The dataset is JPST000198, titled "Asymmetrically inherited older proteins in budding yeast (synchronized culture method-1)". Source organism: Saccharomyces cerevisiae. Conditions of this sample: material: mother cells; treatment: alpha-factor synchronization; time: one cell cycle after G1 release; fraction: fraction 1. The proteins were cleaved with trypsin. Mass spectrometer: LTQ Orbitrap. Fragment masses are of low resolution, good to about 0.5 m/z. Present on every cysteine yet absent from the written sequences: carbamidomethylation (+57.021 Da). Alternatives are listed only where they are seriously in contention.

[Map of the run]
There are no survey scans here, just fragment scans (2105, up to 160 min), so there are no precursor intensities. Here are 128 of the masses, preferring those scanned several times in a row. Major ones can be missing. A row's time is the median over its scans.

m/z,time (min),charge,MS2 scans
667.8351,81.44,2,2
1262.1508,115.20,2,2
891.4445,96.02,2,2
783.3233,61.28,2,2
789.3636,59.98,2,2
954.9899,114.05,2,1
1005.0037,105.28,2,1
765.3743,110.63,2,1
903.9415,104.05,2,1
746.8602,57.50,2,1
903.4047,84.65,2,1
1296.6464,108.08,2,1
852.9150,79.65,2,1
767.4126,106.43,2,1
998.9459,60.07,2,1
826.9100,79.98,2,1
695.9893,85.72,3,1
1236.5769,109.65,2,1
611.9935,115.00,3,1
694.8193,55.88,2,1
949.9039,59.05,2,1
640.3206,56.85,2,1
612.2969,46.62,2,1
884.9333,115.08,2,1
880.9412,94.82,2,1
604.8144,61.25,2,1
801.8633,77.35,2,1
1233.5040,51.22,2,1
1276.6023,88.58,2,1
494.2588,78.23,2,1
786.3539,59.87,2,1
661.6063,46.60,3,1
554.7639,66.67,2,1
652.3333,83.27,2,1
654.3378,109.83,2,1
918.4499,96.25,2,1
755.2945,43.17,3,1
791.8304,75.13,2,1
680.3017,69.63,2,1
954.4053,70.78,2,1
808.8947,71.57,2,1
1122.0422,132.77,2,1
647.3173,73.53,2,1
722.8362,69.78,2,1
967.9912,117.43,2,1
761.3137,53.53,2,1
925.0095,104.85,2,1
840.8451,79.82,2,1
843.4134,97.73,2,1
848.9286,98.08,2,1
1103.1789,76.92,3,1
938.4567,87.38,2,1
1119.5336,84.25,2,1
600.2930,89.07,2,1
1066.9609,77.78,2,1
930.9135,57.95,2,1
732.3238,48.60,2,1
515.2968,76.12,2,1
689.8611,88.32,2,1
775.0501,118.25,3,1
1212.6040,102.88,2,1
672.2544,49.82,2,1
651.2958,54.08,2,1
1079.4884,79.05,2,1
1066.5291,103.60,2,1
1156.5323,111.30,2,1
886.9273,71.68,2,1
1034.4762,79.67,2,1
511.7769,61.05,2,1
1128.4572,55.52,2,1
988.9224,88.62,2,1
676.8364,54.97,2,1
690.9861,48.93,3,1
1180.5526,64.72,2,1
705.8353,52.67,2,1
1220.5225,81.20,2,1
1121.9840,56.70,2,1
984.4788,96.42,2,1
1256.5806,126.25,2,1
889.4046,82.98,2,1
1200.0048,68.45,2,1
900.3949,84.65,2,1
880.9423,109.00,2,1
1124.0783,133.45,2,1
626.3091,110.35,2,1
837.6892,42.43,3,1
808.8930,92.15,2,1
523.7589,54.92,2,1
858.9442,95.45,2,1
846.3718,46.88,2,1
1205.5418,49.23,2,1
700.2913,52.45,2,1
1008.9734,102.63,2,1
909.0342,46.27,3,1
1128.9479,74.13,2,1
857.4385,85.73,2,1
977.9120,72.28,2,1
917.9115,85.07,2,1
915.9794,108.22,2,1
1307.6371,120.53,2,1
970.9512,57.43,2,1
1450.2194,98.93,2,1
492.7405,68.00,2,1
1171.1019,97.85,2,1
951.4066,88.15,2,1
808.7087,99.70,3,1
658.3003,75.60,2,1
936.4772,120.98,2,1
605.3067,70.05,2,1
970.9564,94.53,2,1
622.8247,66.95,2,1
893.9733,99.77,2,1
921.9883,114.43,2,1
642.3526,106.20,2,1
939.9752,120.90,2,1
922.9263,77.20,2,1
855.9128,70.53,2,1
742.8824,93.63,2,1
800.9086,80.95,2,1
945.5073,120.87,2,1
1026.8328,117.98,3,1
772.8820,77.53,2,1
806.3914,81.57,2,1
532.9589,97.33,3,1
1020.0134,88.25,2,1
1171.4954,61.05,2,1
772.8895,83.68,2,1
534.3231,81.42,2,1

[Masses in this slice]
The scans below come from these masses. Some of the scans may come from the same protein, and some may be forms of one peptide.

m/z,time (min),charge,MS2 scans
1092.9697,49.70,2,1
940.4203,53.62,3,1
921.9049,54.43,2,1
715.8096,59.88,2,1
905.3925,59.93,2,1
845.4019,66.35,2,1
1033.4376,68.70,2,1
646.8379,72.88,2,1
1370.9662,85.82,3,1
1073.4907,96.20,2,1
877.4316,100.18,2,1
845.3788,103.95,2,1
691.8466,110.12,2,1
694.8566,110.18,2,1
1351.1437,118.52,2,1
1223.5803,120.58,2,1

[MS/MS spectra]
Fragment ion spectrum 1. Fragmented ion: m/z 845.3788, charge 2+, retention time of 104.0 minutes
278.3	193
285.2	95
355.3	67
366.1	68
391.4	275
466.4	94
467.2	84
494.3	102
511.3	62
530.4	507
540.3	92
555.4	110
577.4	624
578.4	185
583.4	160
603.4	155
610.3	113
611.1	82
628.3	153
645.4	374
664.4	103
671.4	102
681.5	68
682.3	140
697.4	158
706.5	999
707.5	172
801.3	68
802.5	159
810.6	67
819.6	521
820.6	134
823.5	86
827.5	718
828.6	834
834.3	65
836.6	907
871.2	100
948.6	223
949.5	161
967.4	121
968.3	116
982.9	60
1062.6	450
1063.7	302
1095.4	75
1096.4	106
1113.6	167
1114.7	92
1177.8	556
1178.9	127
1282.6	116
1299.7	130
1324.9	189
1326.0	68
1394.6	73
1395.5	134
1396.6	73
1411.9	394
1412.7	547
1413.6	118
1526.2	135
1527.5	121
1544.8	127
Matches:
#1 YDSFDNEIEWIMK (99%)
Protein: Putative glutamine amidotransferase YLR126C (YLR126C, Q12288)
Fragment annotation: {"278.3": "y2", "366.1": "b3", "391.4": "y3", "577.4": "y4", "578.4": "y4 13C", "610.3": "b5-H2O", "628.3": "b5", "697.4": "y11-H2O++", "706.5": "y5", "707.5": "y5 13C", "802.5": "y6-NH3", "819.6": "y6", "820.6": "y6 13C", "836.6": "p-H2O++", "948.6": "y7", "949.5": "y7 13C", "967.4": "b8-NH3", "1062.6": "y8", "1063.7": "y8 13C", "1113.6": "b9", "1114.7": "b9 13C", "1177.8": "y9", "1178.9": "y9 13C", "1282.6": "b10-NH3", "1299.7": "b10", "1324.9": "y10", "1326.0": "y10 13C", "1394.6": "b11-H2O", "1411.9": "y11", "1412.7": "b11", "1413.6": "b11 13C"}

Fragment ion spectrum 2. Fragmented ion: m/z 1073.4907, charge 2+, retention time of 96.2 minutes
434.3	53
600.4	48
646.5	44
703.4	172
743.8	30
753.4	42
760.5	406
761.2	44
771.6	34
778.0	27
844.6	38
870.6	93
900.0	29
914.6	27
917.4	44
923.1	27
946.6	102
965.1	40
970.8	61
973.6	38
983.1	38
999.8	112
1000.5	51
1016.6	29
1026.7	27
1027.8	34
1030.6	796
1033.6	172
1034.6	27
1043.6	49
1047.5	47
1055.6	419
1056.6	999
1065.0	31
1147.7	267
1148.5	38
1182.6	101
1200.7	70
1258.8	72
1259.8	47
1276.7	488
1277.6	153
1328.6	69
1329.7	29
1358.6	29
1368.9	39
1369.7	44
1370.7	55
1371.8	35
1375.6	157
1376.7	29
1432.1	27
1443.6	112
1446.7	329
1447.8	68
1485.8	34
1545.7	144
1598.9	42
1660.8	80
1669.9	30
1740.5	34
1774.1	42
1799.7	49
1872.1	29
Matches:
#1 WDALDVAVENSWGGPDSAEK (99%)
Protein: Pre-rRNA-processing protein TSR2 (TSR2, Q06672)
Fragment annotation: {"434.3": "y4", "646.5": "y6", "703.4": "y7", "753.4": "b7-H2O", "760.5": "y8", "771.6": "b7", "870.6": "b8", "923.1": "y18++", "946.6": "y9", "999.8": "b9", "1016.6": "y10-NH3", "1033.6": "y10", "1034.6": "y10 13C", "1147.7": "y11", "1148.5": "y11 13C", "1182.6": "b11-H2O", "1200.7": "b11", "1258.8": "y12-H2O", "1259.8": "y12-H2O 13C", "1276.7": "y12", "1277.6": "y12 13C", "1369.7": "b12-NH3", "1375.6": "y13", "1376.7": "y13 13C", "1443.6": "b13", "1446.7": "y14", "1447.8": "y14 13C", "1545.7": "y15", "1660.8": "y16", "1774.1": "y17"}

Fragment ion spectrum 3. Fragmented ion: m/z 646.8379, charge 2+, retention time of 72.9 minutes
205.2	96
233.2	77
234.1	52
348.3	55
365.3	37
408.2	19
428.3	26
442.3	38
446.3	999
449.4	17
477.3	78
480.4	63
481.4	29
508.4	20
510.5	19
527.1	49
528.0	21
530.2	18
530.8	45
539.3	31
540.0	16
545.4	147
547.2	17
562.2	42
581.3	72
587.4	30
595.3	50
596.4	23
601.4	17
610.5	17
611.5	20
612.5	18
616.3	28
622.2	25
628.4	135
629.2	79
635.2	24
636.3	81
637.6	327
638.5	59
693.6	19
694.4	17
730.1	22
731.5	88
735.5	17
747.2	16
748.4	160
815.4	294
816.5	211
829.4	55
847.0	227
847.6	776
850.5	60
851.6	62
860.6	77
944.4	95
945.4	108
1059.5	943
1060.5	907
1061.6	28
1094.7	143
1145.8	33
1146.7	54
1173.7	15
Matches:
#1 SRYNRAVPDSK (95%)
Protein: Large ribosomal subunit protein uL16 (RPL10, P41805)
Fragment annotation: {"428.3": "y4-H2O", "446.3": "y4", "545.4": "y5", "616.3": "y6", "637.6": "p-H2O++", "731.5": "b6-NH3", "748.4": "b6", "829.4": "b7-H2O", "847.6": "b7", "944.4": "b8", "1059.5": "b9", "1146.7": "b10"}

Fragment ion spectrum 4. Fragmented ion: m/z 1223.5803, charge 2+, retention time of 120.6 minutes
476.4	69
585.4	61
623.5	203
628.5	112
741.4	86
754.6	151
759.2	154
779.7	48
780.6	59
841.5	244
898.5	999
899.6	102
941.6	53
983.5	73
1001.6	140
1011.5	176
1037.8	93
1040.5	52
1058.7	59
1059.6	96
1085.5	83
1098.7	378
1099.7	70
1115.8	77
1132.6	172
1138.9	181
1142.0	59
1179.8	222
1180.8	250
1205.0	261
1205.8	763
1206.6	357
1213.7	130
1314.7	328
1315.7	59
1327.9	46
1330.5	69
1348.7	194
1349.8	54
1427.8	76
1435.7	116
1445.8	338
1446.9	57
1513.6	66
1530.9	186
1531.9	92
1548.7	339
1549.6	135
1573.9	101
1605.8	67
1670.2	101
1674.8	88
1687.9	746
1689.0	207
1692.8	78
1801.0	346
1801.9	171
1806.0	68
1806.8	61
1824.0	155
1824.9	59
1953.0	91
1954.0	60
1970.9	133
Matches:
#1 AVSDSSVINQMTDSLGSMFTDIK (99%)
Protein: Protein transport protein SFT1 (SFT1, P43682)
Fragment annotation: {"476.4": "y4", "623.5": "y5", "628.5": "b7-H2O", "741.4": "b8-H2O", "754.6": "y6", "841.5": "y7", "898.5": "y8", "899.6": "y8 13C", "941.6": "y17-H2O++", "983.5": "b10-H2O", "1001.6": "b10", "1011.5": "y9", "1037.8": "y19++", "1098.7": "y10", "1099.7": "y10 13C", "1132.6": "b11", "1138.9": "y21++", "1213.7": "y11", "1314.7": "y12", "1315.7": "y12 13C", "1348.7": "b13", "1349.8": "b13 13C", "1427.8": "y13-H2O", "1435.7": "b14", "1445.8": "y13", "1446.9": "y13 13C", "1530.9": "b15-H2O", "1531.9": "b15-H2O 13C", "1548.7": "b15", "1549.6": "b15 13C", "1573.9": "y14", "1605.8": "b16", "1687.9": "y15", "1689.0": "y15 13C", "1692.8": "b17", "1801.0": "y16", "1801.9": "y16 13C", "1806.0": "b18-H2O", "1824.0": "b18", "1824.9": "b18 13C", "1953.0": "b19-H2O", "1970.9": "b19"}

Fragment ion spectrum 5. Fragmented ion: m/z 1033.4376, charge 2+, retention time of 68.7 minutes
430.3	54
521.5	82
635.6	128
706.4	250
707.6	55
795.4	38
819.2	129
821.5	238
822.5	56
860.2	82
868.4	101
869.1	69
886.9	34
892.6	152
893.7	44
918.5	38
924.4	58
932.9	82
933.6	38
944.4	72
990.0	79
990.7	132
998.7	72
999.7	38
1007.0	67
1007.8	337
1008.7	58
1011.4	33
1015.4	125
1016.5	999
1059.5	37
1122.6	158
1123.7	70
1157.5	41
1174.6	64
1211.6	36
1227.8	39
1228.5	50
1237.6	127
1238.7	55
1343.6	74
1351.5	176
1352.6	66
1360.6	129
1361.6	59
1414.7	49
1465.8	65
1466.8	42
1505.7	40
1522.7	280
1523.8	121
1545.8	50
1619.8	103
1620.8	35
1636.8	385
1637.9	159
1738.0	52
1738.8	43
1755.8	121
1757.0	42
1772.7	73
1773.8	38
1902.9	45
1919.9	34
Matches:
#1 SNEVNGNNDDDADANNIFK (99%)
Protein: ARS-binding factor 1 (ABF1, P14164)
Fragment annotation: {"430.3": "b4", "521.5": "y4", "635.6": "y5", "706.4": "y6", "707.6": "y6 13C", "819.2": "y15++", "821.5": "y7", "822.5": "y7 13C", "868.4": "y16++", "892.6": "y8", "893.7": "y8 13C", "932.9": "y17++", "944.4": "b9", "990.0": "y18++", "1007.8": "y9", "1008.7": "y9 13C", "1059.5": "b10", "1122.6": "y10", "1123.7": "y10 13C", "1157.5": "b11-NH3", "1174.6": "b11", "1228.5": "b12-NH3", "1237.6": "y11", "1238.7": "y11 13C", "1343.6": "b13-NH3", "1351.5": "y12", "1352.6": "y12 13C", "1360.6": "b13", "1361.6": "b13 13C", "1414.7": "b14-NH3", "1465.8": "y13", "1466.8": "y13 13C", "1505.7": "y14-NH3", "1522.7": "y14", "1523.8": "y14 13C", "1545.8": "b15", "1619.8": "y15-NH3", "1620.8": "y15-NH3 13C", "1636.8": "y15", "1637.9": "y15 13C", "1755.8": "b17-NH3", "1757.0": "b17-NH3 13C", "1772.7": "b17", "1773.8": "b17 13C", "1902.9": "b18-NH3", "1919.9": "b18"}

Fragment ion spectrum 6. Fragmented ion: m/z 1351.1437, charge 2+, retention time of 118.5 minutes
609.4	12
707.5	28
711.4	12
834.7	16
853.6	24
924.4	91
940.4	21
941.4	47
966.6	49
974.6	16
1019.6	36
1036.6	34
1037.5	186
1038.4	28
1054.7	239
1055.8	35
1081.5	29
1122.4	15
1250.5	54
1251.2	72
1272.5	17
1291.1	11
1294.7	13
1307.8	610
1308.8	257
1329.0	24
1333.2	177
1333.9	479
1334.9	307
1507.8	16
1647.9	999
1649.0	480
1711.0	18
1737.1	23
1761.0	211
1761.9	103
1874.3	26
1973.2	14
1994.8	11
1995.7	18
Matches:
#1 NSPAEDDVIIPQDILDCVVTNSMR (90%)
Protein: Nucleoporin NUP85 (NUP85, P46673)
Fragment annotation: {"707.5": "y6", "711.4": "b7-H2O", "924.4": "b9-NH3", "941.4": "b9", "966.6": "y8", "1036.6": "b10-H2O", "1037.5": "b10-NH3", "1038.4": "b10-NH3 13C", "1054.7": "b10", "1055.8": "b10 13C", "1081.5": "y9", "1307.8": "y11", "1308.8": "y11 13C", "1507.8": "b14", "1647.9": "y14", "1649.0": "y14 13C", "1761.0": "y15", "1761.9": "y15 13C", "1874.3": "y16", "1973.2": "y17"}

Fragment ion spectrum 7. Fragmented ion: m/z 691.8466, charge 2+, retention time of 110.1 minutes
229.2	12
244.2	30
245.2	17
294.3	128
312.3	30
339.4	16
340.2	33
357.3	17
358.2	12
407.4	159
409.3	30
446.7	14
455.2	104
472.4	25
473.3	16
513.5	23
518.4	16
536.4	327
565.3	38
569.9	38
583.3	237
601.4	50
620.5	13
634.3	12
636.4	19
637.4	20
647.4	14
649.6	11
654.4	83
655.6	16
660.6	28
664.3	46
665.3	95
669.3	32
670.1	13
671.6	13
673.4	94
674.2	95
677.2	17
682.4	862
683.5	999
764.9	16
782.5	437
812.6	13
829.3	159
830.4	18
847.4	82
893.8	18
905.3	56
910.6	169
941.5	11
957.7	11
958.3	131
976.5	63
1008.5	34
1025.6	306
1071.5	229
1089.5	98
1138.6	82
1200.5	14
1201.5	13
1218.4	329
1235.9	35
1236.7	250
Matches:
#1 EDIDQVFELFK (99%)
Protein: Glycylpeptide N-tetradecanoyltransferase (NMT1, P14743)
Fragment annotation: {"294.3": "y2", "340.2": "b3-H2O", "407.4": "y3", "455.2": "b4-H2O", "513.5": "y8++", "536.4": "y4", "569.9": "y9++", "583.3": "b5-H2O", "601.4": "b5", "683.5": "y5", "782.5": "y6", "847.4": "b7", "910.6": "y7", "976.5": "b8", "1008.5": "y8-NH3", "1025.6": "y8", "1071.5": "b9-H2O", "1089.5": "b9", "1138.6": "y9", "1236.7": "b10"}

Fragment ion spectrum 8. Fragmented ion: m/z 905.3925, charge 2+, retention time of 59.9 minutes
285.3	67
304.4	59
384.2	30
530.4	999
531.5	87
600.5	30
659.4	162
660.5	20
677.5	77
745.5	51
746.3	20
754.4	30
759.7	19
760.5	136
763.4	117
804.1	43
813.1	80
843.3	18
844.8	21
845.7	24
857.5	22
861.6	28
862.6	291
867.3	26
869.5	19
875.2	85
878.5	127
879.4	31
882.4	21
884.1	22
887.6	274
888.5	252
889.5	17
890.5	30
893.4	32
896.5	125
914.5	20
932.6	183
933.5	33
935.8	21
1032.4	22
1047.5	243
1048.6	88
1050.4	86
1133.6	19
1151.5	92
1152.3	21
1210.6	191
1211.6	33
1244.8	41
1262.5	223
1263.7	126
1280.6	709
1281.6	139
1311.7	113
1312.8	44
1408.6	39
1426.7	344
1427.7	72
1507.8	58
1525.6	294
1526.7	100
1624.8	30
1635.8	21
Matches:
#1 NAVVDTYDGDTEPEER (99%)
Protein: ATP-dependent helicase HRQ1 (HRQ1, Q05549)
Fragment annotation: {"285.3": "b3", "304.4": "y2", "384.2": "b4", "530.4": "y4", "531.5": "y4 13C", "600.5": "b6", "659.4": "y5", "660.5": "y5 13C", "745.5": "b7-H2O", "760.5": "y6", "763.4": "b7", "813.1": "y14++", "857.5": "y7-H2O", "861.6": "b8-NH3", "875.2": "y7", "878.5": "b8", "879.4": "b8 13C", "896.5": "p-H2O++", "914.5": "y8-H2O", "932.6": "y8", "933.5": "y8 13C", "1032.4": "b10-H2O", "1047.5": "y9", "1048.6": "y9 13C", "1050.4": "b10", "1133.6": "b11-H2O", "1151.5": "b11", "1152.3": "b11 13C", "1210.6": "y10", "1211.6": "y10 13C", "1262.5": "b12-H2O", "1280.6": "b12", "1281.6": "b12 13C", "1311.7": "y11", "1312.8": "y11 13C", "1408.6": "y12-H2O", "1426.7": "y12", "1427.7": "y12 13C", "1507.8": "y13-H2O", "1525.6": "y13", "1526.7": "y13 13C", "1624.8": "y14", "1635.8": "b15"}

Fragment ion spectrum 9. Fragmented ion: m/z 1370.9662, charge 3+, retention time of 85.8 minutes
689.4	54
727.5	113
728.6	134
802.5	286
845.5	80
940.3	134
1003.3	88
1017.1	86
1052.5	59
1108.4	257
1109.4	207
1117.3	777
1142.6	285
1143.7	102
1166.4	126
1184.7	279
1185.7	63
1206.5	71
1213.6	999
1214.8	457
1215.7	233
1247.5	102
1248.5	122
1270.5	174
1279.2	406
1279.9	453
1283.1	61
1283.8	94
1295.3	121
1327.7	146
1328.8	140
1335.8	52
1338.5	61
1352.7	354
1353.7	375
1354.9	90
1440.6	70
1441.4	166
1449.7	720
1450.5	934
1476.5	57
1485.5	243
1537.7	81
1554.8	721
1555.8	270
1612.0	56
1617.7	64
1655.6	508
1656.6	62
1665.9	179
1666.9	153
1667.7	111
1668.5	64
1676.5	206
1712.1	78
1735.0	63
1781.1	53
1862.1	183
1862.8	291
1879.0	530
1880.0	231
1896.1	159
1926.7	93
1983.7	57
Matches:
#1 VEVTSEDEKELESAAYDHAEPVQPEDAPQDIANDELK (99%)
Protein: 3-isopropylmalate dehydratase (LEU1, P07264)
Fragment annotation: {"689.4": "y6", "802.5": "y7", "940.3": "y17++", "1017.1": "b18++", "1052.5": "b19++", "1117.3": "b20++", "1142.6": "y10", "1143.7": "y10 13C", "1166.4": "y21++", "1213.6": "y11", "1214.8": "y11 13C", "1247.5": "y22++", "1279.2": "b23++", "1283.1": "y23++", "1295.3": "y35+++", "1327.7": "b24++", "1449.7": "b26++", "1485.5": "b27++", "1537.7": "y14-NH3", "1554.8": "y14", "1555.8": "y14 13C", "1612.0": "y29++", "1617.7": "b15", "1655.6": "b30++", "1665.9": "y15-NH3", "1666.9": "y15-NH3 13C", "1676.5": "y30++", "1712.1": "b31++", "1781.1": "b16", "1862.1": "b34++", "1879.0": "y17", "1880.0": "y17 13C", "1926.7": "b35++"}

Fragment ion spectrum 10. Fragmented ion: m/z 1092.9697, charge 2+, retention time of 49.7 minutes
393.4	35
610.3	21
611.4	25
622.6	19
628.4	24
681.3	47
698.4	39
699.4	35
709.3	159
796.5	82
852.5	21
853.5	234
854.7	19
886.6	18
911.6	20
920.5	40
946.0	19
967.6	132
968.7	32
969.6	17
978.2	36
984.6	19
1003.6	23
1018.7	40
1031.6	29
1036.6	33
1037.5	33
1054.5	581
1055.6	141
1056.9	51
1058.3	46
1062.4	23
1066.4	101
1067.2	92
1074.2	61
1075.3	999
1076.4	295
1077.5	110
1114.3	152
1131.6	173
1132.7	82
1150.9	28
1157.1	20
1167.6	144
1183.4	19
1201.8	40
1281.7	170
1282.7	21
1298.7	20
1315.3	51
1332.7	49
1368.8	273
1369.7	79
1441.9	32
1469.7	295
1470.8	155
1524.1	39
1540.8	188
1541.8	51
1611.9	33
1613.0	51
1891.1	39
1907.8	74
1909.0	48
Matches:
#1 TEDNNAATSNISNGSSTQDMK (99%)
Protein: THO complex subunit HPR1 (HPR1, P17629)
Fragment annotation: {"393.4": "y3", "628.4": "b6-NH3", "698.4": "b7-H2O", "709.3": "y6", "796.5": "y7", "853.5": "y8", "886.6": "b9-H2O", "920.5": "y18++", "967.6": "y9", "968.7": "y9 13C", "978.2": "y19++", "1018.7": "b10", "1036.6": "y10-H2O", "1037.5": "y10-NH3", "1054.5": "y10", "1055.6": "y10 13C", "1131.6": "b11", "1132.7": "b11 13C", "1167.6": "y11", "1201.8": "b12-NH3", "1281.7": "y12", "1282.7": "y12 13C", "1332.7": "b13", "1368.8": "y13", "1369.7": "y13 13C", "1469.7": "y14", "1470.8": "y14 13C", "1540.8": "y15", "1541.8": "y15 13C", "1611.9": "y16", "1907.8": "b19", "1909.0": "b19 13C"}

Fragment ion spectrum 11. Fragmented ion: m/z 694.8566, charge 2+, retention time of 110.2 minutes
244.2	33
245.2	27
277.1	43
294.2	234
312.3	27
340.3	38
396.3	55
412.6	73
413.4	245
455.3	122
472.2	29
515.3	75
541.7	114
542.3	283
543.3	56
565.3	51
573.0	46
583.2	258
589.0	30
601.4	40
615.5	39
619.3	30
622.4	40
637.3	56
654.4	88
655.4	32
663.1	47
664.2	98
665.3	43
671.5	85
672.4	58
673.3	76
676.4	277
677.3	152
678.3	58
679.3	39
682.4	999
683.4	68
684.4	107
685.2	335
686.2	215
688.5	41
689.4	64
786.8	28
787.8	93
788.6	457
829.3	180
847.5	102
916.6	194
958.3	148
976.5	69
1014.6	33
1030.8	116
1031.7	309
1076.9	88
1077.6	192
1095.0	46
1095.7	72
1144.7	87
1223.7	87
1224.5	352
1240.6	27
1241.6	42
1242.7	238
Compared with scan 7, the neutral mass is about 6.02 Da heavier. The peaks in common include scan 7's b5, b7 and b8. Shifted by that mass: that scan's y3 to 413.4, y4 to 542.3, y5 to 689.4, y6 to 788.6, y7 to 916.6.
Matches:
#1 EDIDQVFELFK[+6.0201] (99%)
Protein: Glycylpeptide N-tetradecanoyltransferase (NMT1, P14743)
Fragment annotation: {"245.2": "b2", "340.3": "b3-H2O", "396.3": "y3-NH3", "413.4": "y3", "455.3": "b4-H2O", "542.3": "y4", "543.3": "y4 13C", "573.0": "y9++", "583.2": "b5-H2O", "601.4": "b5", "671.5": "y5-H2O", "682.4": "b6-H2O", "689.4": "y5", "788.6": "y6", "847.5": "b7", "916.6": "y7", "976.5": "b8", "1014.6": "y8-NH3", "1031.7": "y8", "1144.7": "y9", "1242.7": "y10-NH3"}

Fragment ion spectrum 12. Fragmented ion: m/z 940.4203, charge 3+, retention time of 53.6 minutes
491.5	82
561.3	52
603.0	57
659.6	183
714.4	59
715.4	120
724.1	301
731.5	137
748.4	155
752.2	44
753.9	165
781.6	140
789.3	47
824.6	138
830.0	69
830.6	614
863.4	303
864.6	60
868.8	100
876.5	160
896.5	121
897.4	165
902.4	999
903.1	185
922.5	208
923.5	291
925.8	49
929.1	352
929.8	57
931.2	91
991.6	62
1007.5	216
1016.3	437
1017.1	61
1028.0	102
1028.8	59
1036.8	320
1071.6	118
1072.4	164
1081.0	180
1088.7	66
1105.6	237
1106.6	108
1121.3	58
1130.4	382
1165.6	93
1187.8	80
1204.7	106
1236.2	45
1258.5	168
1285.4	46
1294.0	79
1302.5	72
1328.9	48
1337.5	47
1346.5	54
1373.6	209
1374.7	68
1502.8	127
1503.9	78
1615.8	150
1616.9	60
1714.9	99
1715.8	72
Matches:
#1 DTDNDVEPTRDDEIVNKDQEGEASK (99%)
Protein: Lon protease homolog, mitochondrial (PIM1, P36775)
Fragment annotation: {"491.5": "y5", "561.3": "b5", "603.0": "y11++", "659.6": "y12++", "724.1": "y13++", "748.4": "y7", "752.2": "b13++", "753.9": "y20+++", "781.6": "y14++", "789.3": "b7", "830.0": "y15-H2O++", "863.4": "y8", "868.8": "y23+++", "902.4": "y24+++", "991.6": "y9", "1016.3": "y18++", "1036.8": "b18++", "1071.6": "y19-H2O++", "1081.0": "y19++", "1105.6": "y10", "1106.6": "y10 13C", "1121.3": "y20-H2O++", "1130.4": "y20++", "1187.8": "y21++", "1204.7": "y11", "1258.5": "b11", "1373.6": "b12", "1374.7": "b12 13C", "1615.8": "b14", "1616.9": "b14 13C", "1714.9": "b15", "1715.8": "b15 13C"}

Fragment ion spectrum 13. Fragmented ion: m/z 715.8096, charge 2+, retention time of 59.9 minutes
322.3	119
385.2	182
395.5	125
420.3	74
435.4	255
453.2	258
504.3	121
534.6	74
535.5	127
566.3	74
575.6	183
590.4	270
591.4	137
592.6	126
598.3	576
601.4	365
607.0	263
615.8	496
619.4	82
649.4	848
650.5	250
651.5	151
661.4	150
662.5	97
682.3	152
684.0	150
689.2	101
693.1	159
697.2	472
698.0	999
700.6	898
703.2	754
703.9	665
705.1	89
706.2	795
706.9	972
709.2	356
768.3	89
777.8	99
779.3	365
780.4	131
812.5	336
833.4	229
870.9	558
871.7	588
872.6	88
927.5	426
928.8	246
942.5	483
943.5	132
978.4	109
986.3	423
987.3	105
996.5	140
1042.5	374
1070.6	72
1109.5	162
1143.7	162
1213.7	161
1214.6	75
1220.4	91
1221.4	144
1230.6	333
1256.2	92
Matches:
#1 AESTDDVDYIM[+15.9949]R (99%)
Protein: Carbamoyl phosphate synthase arginine-specific large chain (CPA2, P03965)
Fragment annotation: {"322.3": "y2", "435.4": "y3", "504.3": "b5", "598.3": "y4", "615.8": "y10++", "619.4": "b6", "706.9": "p-H2O++", "812.5": "y6", "833.4": "b8", "927.5": "y7", "978.4": "b9-H2O", "996.5": "b9", "1042.5": "y8", "1109.5": "b10", "1143.7": "y9", "1230.6": "y10"}

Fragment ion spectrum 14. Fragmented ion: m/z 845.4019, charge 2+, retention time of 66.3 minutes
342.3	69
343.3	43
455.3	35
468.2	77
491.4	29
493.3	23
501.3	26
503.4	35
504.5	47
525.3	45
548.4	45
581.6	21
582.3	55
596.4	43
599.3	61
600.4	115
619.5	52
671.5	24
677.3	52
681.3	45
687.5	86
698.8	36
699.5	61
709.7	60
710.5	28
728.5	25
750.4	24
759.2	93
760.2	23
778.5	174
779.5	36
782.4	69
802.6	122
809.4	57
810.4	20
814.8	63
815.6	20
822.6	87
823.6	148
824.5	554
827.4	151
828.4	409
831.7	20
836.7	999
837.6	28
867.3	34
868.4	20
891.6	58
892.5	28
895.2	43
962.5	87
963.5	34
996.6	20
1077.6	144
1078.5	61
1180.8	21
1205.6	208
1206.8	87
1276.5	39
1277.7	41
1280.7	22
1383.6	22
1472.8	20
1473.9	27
Matches:
#1 QGDLAGADALTENTDAK (99%)
Protein: Protein SHQ1 (SHQ1, P40486)
Fragment annotation: {"468.2": "b5-NH3", "525.3": "b6-NH3", "548.4": "y5", "596.4": "b7-NH3", "677.3": "y6", "728.5": "b8", "778.5": "y7", "779.5": "y7 13C", "782.4": "b9-NH3", "836.7": "p-H2O++", "891.6": "y8", "892.5": "y8 13C", "962.5": "y9", "963.5": "y9 13C", "996.6": "b11-NH3", "1077.6": "y10", "1078.5": "y10 13C", "1205.6": "y12", "1206.8": "y12 13C", "1472.8": "b15"}

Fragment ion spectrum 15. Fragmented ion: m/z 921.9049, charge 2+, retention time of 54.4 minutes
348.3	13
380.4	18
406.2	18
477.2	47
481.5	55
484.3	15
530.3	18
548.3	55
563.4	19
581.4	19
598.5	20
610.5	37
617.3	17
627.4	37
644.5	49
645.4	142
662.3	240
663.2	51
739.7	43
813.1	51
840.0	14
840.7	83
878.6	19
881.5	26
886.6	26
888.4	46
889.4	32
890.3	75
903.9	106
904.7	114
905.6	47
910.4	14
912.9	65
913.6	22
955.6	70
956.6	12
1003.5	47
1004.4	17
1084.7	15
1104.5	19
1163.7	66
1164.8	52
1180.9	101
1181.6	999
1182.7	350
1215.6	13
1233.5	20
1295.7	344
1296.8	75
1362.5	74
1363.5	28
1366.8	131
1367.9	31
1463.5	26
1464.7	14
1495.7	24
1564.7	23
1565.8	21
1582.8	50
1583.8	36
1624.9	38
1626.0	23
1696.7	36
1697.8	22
Matches:
#1 AM[+15.9949]EEANPEDTEETLNK[+6.0201] (99%)
Protein: 1,3-beta-glucan synthase component FKS1 (FKS1, P38631)
Fragment annotation: {"380.4": "y3", "477.2": "b4", "481.5": "y4", "530.3": "b5-H2O", "548.3": "b5", "610.5": "y5", "645.4": "b6-NH3", "662.3": "b6", "663.2": "b6 13C", "813.1": "y14++", "840.7": "y7", "886.6": "y15++", "888.4": "b8", "889.4": "b8 13C", "912.9": "p-H2O++", "955.6": "y8", "956.6": "y8 13C", "1003.5": "b9", "1004.4": "b9 13C", "1104.5": "b10", "1163.7": "y10-H2O", "1164.8": "y10-H2O 13C", "1181.6": "y10", "1182.7": "y10 13C", "1215.6": "b11-H2O", "1295.7": "y11", "1296.8": "y11 13C", "1362.5": "b12", "1363.5": "b12 13C", "1366.8": "y12", "1367.9": "y12 13C", "1463.5": "b13", "1495.7": "y13", "1624.9": "y14", "1626.0": "y14 13C"}

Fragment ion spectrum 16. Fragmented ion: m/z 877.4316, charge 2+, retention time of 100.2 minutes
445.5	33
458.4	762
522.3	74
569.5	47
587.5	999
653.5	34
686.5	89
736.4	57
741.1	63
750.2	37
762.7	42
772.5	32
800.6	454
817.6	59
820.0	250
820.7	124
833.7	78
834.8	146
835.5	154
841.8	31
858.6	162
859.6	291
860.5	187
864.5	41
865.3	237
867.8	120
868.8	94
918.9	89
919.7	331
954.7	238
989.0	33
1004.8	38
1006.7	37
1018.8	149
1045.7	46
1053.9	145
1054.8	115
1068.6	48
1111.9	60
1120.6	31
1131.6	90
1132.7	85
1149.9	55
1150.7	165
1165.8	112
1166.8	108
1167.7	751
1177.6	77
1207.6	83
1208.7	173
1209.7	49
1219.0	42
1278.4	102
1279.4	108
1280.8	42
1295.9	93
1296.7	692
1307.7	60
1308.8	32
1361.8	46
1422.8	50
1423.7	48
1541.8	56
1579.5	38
Matches: no reliable match

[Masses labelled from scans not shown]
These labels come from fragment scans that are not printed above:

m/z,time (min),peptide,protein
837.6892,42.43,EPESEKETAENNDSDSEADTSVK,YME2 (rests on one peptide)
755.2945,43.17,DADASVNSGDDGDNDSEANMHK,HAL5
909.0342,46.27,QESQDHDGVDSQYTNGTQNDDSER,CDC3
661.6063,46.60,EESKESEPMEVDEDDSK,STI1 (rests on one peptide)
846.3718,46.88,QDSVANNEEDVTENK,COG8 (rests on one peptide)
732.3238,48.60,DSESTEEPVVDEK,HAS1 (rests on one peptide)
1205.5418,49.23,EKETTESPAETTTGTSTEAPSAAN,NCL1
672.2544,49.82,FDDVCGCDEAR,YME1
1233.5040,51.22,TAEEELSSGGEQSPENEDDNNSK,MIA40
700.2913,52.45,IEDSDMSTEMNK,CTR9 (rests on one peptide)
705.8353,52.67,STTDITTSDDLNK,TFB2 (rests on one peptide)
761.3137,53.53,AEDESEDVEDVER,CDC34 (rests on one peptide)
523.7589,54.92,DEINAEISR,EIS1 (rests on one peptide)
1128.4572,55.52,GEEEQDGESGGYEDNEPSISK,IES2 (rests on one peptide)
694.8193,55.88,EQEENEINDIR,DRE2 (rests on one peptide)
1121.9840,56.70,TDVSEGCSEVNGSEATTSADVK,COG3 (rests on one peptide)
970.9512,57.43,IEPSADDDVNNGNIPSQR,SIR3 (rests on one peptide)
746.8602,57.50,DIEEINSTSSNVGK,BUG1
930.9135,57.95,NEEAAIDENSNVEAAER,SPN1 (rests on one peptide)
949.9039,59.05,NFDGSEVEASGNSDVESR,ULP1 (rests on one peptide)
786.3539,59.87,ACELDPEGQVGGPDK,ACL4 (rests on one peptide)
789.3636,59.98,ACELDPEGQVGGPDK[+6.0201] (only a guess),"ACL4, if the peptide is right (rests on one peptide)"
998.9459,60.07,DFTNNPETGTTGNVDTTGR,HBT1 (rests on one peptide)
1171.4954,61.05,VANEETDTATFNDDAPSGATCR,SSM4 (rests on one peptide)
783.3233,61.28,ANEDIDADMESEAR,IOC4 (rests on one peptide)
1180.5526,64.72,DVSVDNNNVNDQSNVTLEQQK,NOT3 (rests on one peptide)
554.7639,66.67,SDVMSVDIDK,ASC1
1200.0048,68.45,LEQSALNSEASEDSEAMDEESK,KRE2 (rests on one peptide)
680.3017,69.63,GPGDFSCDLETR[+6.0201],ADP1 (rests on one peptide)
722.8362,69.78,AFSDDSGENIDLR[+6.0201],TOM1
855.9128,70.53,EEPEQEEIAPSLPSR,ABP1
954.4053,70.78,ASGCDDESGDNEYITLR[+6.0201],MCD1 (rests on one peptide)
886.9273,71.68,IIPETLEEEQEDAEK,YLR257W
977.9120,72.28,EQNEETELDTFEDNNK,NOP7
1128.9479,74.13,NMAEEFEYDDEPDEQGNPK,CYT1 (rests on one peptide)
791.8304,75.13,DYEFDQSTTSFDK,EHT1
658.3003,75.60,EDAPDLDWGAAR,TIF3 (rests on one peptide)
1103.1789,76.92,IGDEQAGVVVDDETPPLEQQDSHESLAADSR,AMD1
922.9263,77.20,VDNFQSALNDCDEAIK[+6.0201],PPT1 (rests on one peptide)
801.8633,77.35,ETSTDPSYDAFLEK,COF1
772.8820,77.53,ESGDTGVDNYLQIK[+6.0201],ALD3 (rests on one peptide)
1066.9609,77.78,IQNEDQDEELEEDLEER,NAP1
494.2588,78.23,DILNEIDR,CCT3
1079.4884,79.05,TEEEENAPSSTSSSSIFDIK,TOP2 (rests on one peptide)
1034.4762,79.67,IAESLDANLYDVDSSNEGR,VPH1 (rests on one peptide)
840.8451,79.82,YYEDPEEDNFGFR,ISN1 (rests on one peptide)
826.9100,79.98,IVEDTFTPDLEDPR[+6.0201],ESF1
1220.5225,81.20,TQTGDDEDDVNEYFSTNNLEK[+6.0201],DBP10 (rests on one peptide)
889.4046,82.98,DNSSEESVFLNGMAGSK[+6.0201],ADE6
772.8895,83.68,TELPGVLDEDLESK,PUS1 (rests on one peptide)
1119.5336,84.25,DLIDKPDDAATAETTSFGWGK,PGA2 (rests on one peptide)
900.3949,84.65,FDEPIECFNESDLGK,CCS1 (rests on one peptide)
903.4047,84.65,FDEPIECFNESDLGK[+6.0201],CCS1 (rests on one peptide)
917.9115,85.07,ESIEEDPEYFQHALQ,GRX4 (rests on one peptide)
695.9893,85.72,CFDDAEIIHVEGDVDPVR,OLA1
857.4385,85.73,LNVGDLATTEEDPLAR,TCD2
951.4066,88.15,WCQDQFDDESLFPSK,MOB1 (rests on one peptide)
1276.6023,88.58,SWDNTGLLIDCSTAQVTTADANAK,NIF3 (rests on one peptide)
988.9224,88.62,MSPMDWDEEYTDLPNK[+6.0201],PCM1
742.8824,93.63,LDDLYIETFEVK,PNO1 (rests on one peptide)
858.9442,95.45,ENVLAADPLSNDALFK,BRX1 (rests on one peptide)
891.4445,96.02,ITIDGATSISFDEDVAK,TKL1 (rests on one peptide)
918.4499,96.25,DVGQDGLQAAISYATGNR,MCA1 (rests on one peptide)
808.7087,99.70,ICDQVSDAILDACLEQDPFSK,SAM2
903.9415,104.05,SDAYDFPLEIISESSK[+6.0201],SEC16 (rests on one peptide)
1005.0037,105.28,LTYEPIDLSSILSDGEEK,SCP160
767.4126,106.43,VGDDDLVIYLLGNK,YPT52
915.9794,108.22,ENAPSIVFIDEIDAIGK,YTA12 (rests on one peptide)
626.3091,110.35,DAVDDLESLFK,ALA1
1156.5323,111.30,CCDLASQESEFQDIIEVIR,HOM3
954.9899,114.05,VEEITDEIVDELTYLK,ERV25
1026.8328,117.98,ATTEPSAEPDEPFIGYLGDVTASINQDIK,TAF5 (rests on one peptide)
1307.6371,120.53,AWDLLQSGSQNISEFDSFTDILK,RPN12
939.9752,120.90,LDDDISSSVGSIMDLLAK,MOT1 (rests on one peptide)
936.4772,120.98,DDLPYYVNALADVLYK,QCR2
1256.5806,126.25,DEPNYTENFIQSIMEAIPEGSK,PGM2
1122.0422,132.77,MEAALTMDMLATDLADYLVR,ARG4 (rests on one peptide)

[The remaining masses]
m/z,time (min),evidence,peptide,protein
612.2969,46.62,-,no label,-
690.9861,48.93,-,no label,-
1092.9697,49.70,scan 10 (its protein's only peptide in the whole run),TEDNNAATSNISNGSSTQDMK,HPR1 (rests on one peptide)
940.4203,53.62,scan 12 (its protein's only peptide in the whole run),DTDNDVEPTRDDEIVNKDQEGEASK,PIM1 (rests on one peptide)
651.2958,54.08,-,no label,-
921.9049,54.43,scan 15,AM[+15.9949]EEANPEDTEETLNK[+6.0201],FKS1
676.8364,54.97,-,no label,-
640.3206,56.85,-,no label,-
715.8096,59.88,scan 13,AESTDDVDYIM[+15.9949]R,CPA2
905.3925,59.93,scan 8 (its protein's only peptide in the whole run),NAVVDTYDGDTEPEER,HRQ1 (rests on one peptide)
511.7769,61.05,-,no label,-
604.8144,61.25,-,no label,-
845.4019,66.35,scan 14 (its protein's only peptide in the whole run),QGDLAGADALTENTDAK,SHQ1 (rests on one peptide)
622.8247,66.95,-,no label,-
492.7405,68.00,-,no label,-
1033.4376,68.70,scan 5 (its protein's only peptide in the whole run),SNEVNGNNDDDADANNIFK,ABF1 (rests on one peptide)
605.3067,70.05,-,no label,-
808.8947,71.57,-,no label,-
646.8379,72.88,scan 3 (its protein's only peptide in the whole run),SRYNRAVPDSK,RPL10 (rests on one peptide)
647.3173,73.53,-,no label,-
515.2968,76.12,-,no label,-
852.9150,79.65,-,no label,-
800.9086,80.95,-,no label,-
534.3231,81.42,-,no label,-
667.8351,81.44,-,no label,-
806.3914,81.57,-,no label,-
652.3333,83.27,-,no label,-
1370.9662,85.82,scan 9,VEVTSEDEKELESAAYDHAEPVQPEDAPQDIANDELK,LEU1
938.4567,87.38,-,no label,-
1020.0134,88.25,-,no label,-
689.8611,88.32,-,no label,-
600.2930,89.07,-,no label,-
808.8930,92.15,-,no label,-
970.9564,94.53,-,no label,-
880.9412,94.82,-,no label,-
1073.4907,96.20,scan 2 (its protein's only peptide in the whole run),WDALDVAVENSWGGPDSAEK,TSR2 (rests on one peptide)
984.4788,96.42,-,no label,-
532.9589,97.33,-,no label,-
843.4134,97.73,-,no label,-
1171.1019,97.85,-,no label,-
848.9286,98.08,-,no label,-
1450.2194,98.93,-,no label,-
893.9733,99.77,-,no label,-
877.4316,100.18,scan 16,no label,-
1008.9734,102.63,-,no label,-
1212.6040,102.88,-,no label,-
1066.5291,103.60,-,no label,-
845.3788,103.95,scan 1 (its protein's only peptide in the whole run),YDSFDNEIEWIMK,YLR126C (rests on one peptide)
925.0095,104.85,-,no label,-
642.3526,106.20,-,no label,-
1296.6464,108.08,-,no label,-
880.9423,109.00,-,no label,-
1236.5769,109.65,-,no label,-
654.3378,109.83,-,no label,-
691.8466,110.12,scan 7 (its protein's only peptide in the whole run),EDIDQVFELFK,NMT1 (rests on one peptide)
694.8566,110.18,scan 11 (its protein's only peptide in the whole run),EDIDQVFELFK[+6.0201],NMT1 (rests on one peptide)
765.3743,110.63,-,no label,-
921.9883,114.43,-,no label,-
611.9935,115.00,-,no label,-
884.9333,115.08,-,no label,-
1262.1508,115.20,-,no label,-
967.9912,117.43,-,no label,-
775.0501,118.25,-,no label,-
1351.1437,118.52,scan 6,NSPAEDDVIIPQDILDCVVTNSMR,NUP85
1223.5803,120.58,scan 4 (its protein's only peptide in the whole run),AVSDSSVINQMTDSLGSMFTDIK,SFT1 (rests on one peptide)
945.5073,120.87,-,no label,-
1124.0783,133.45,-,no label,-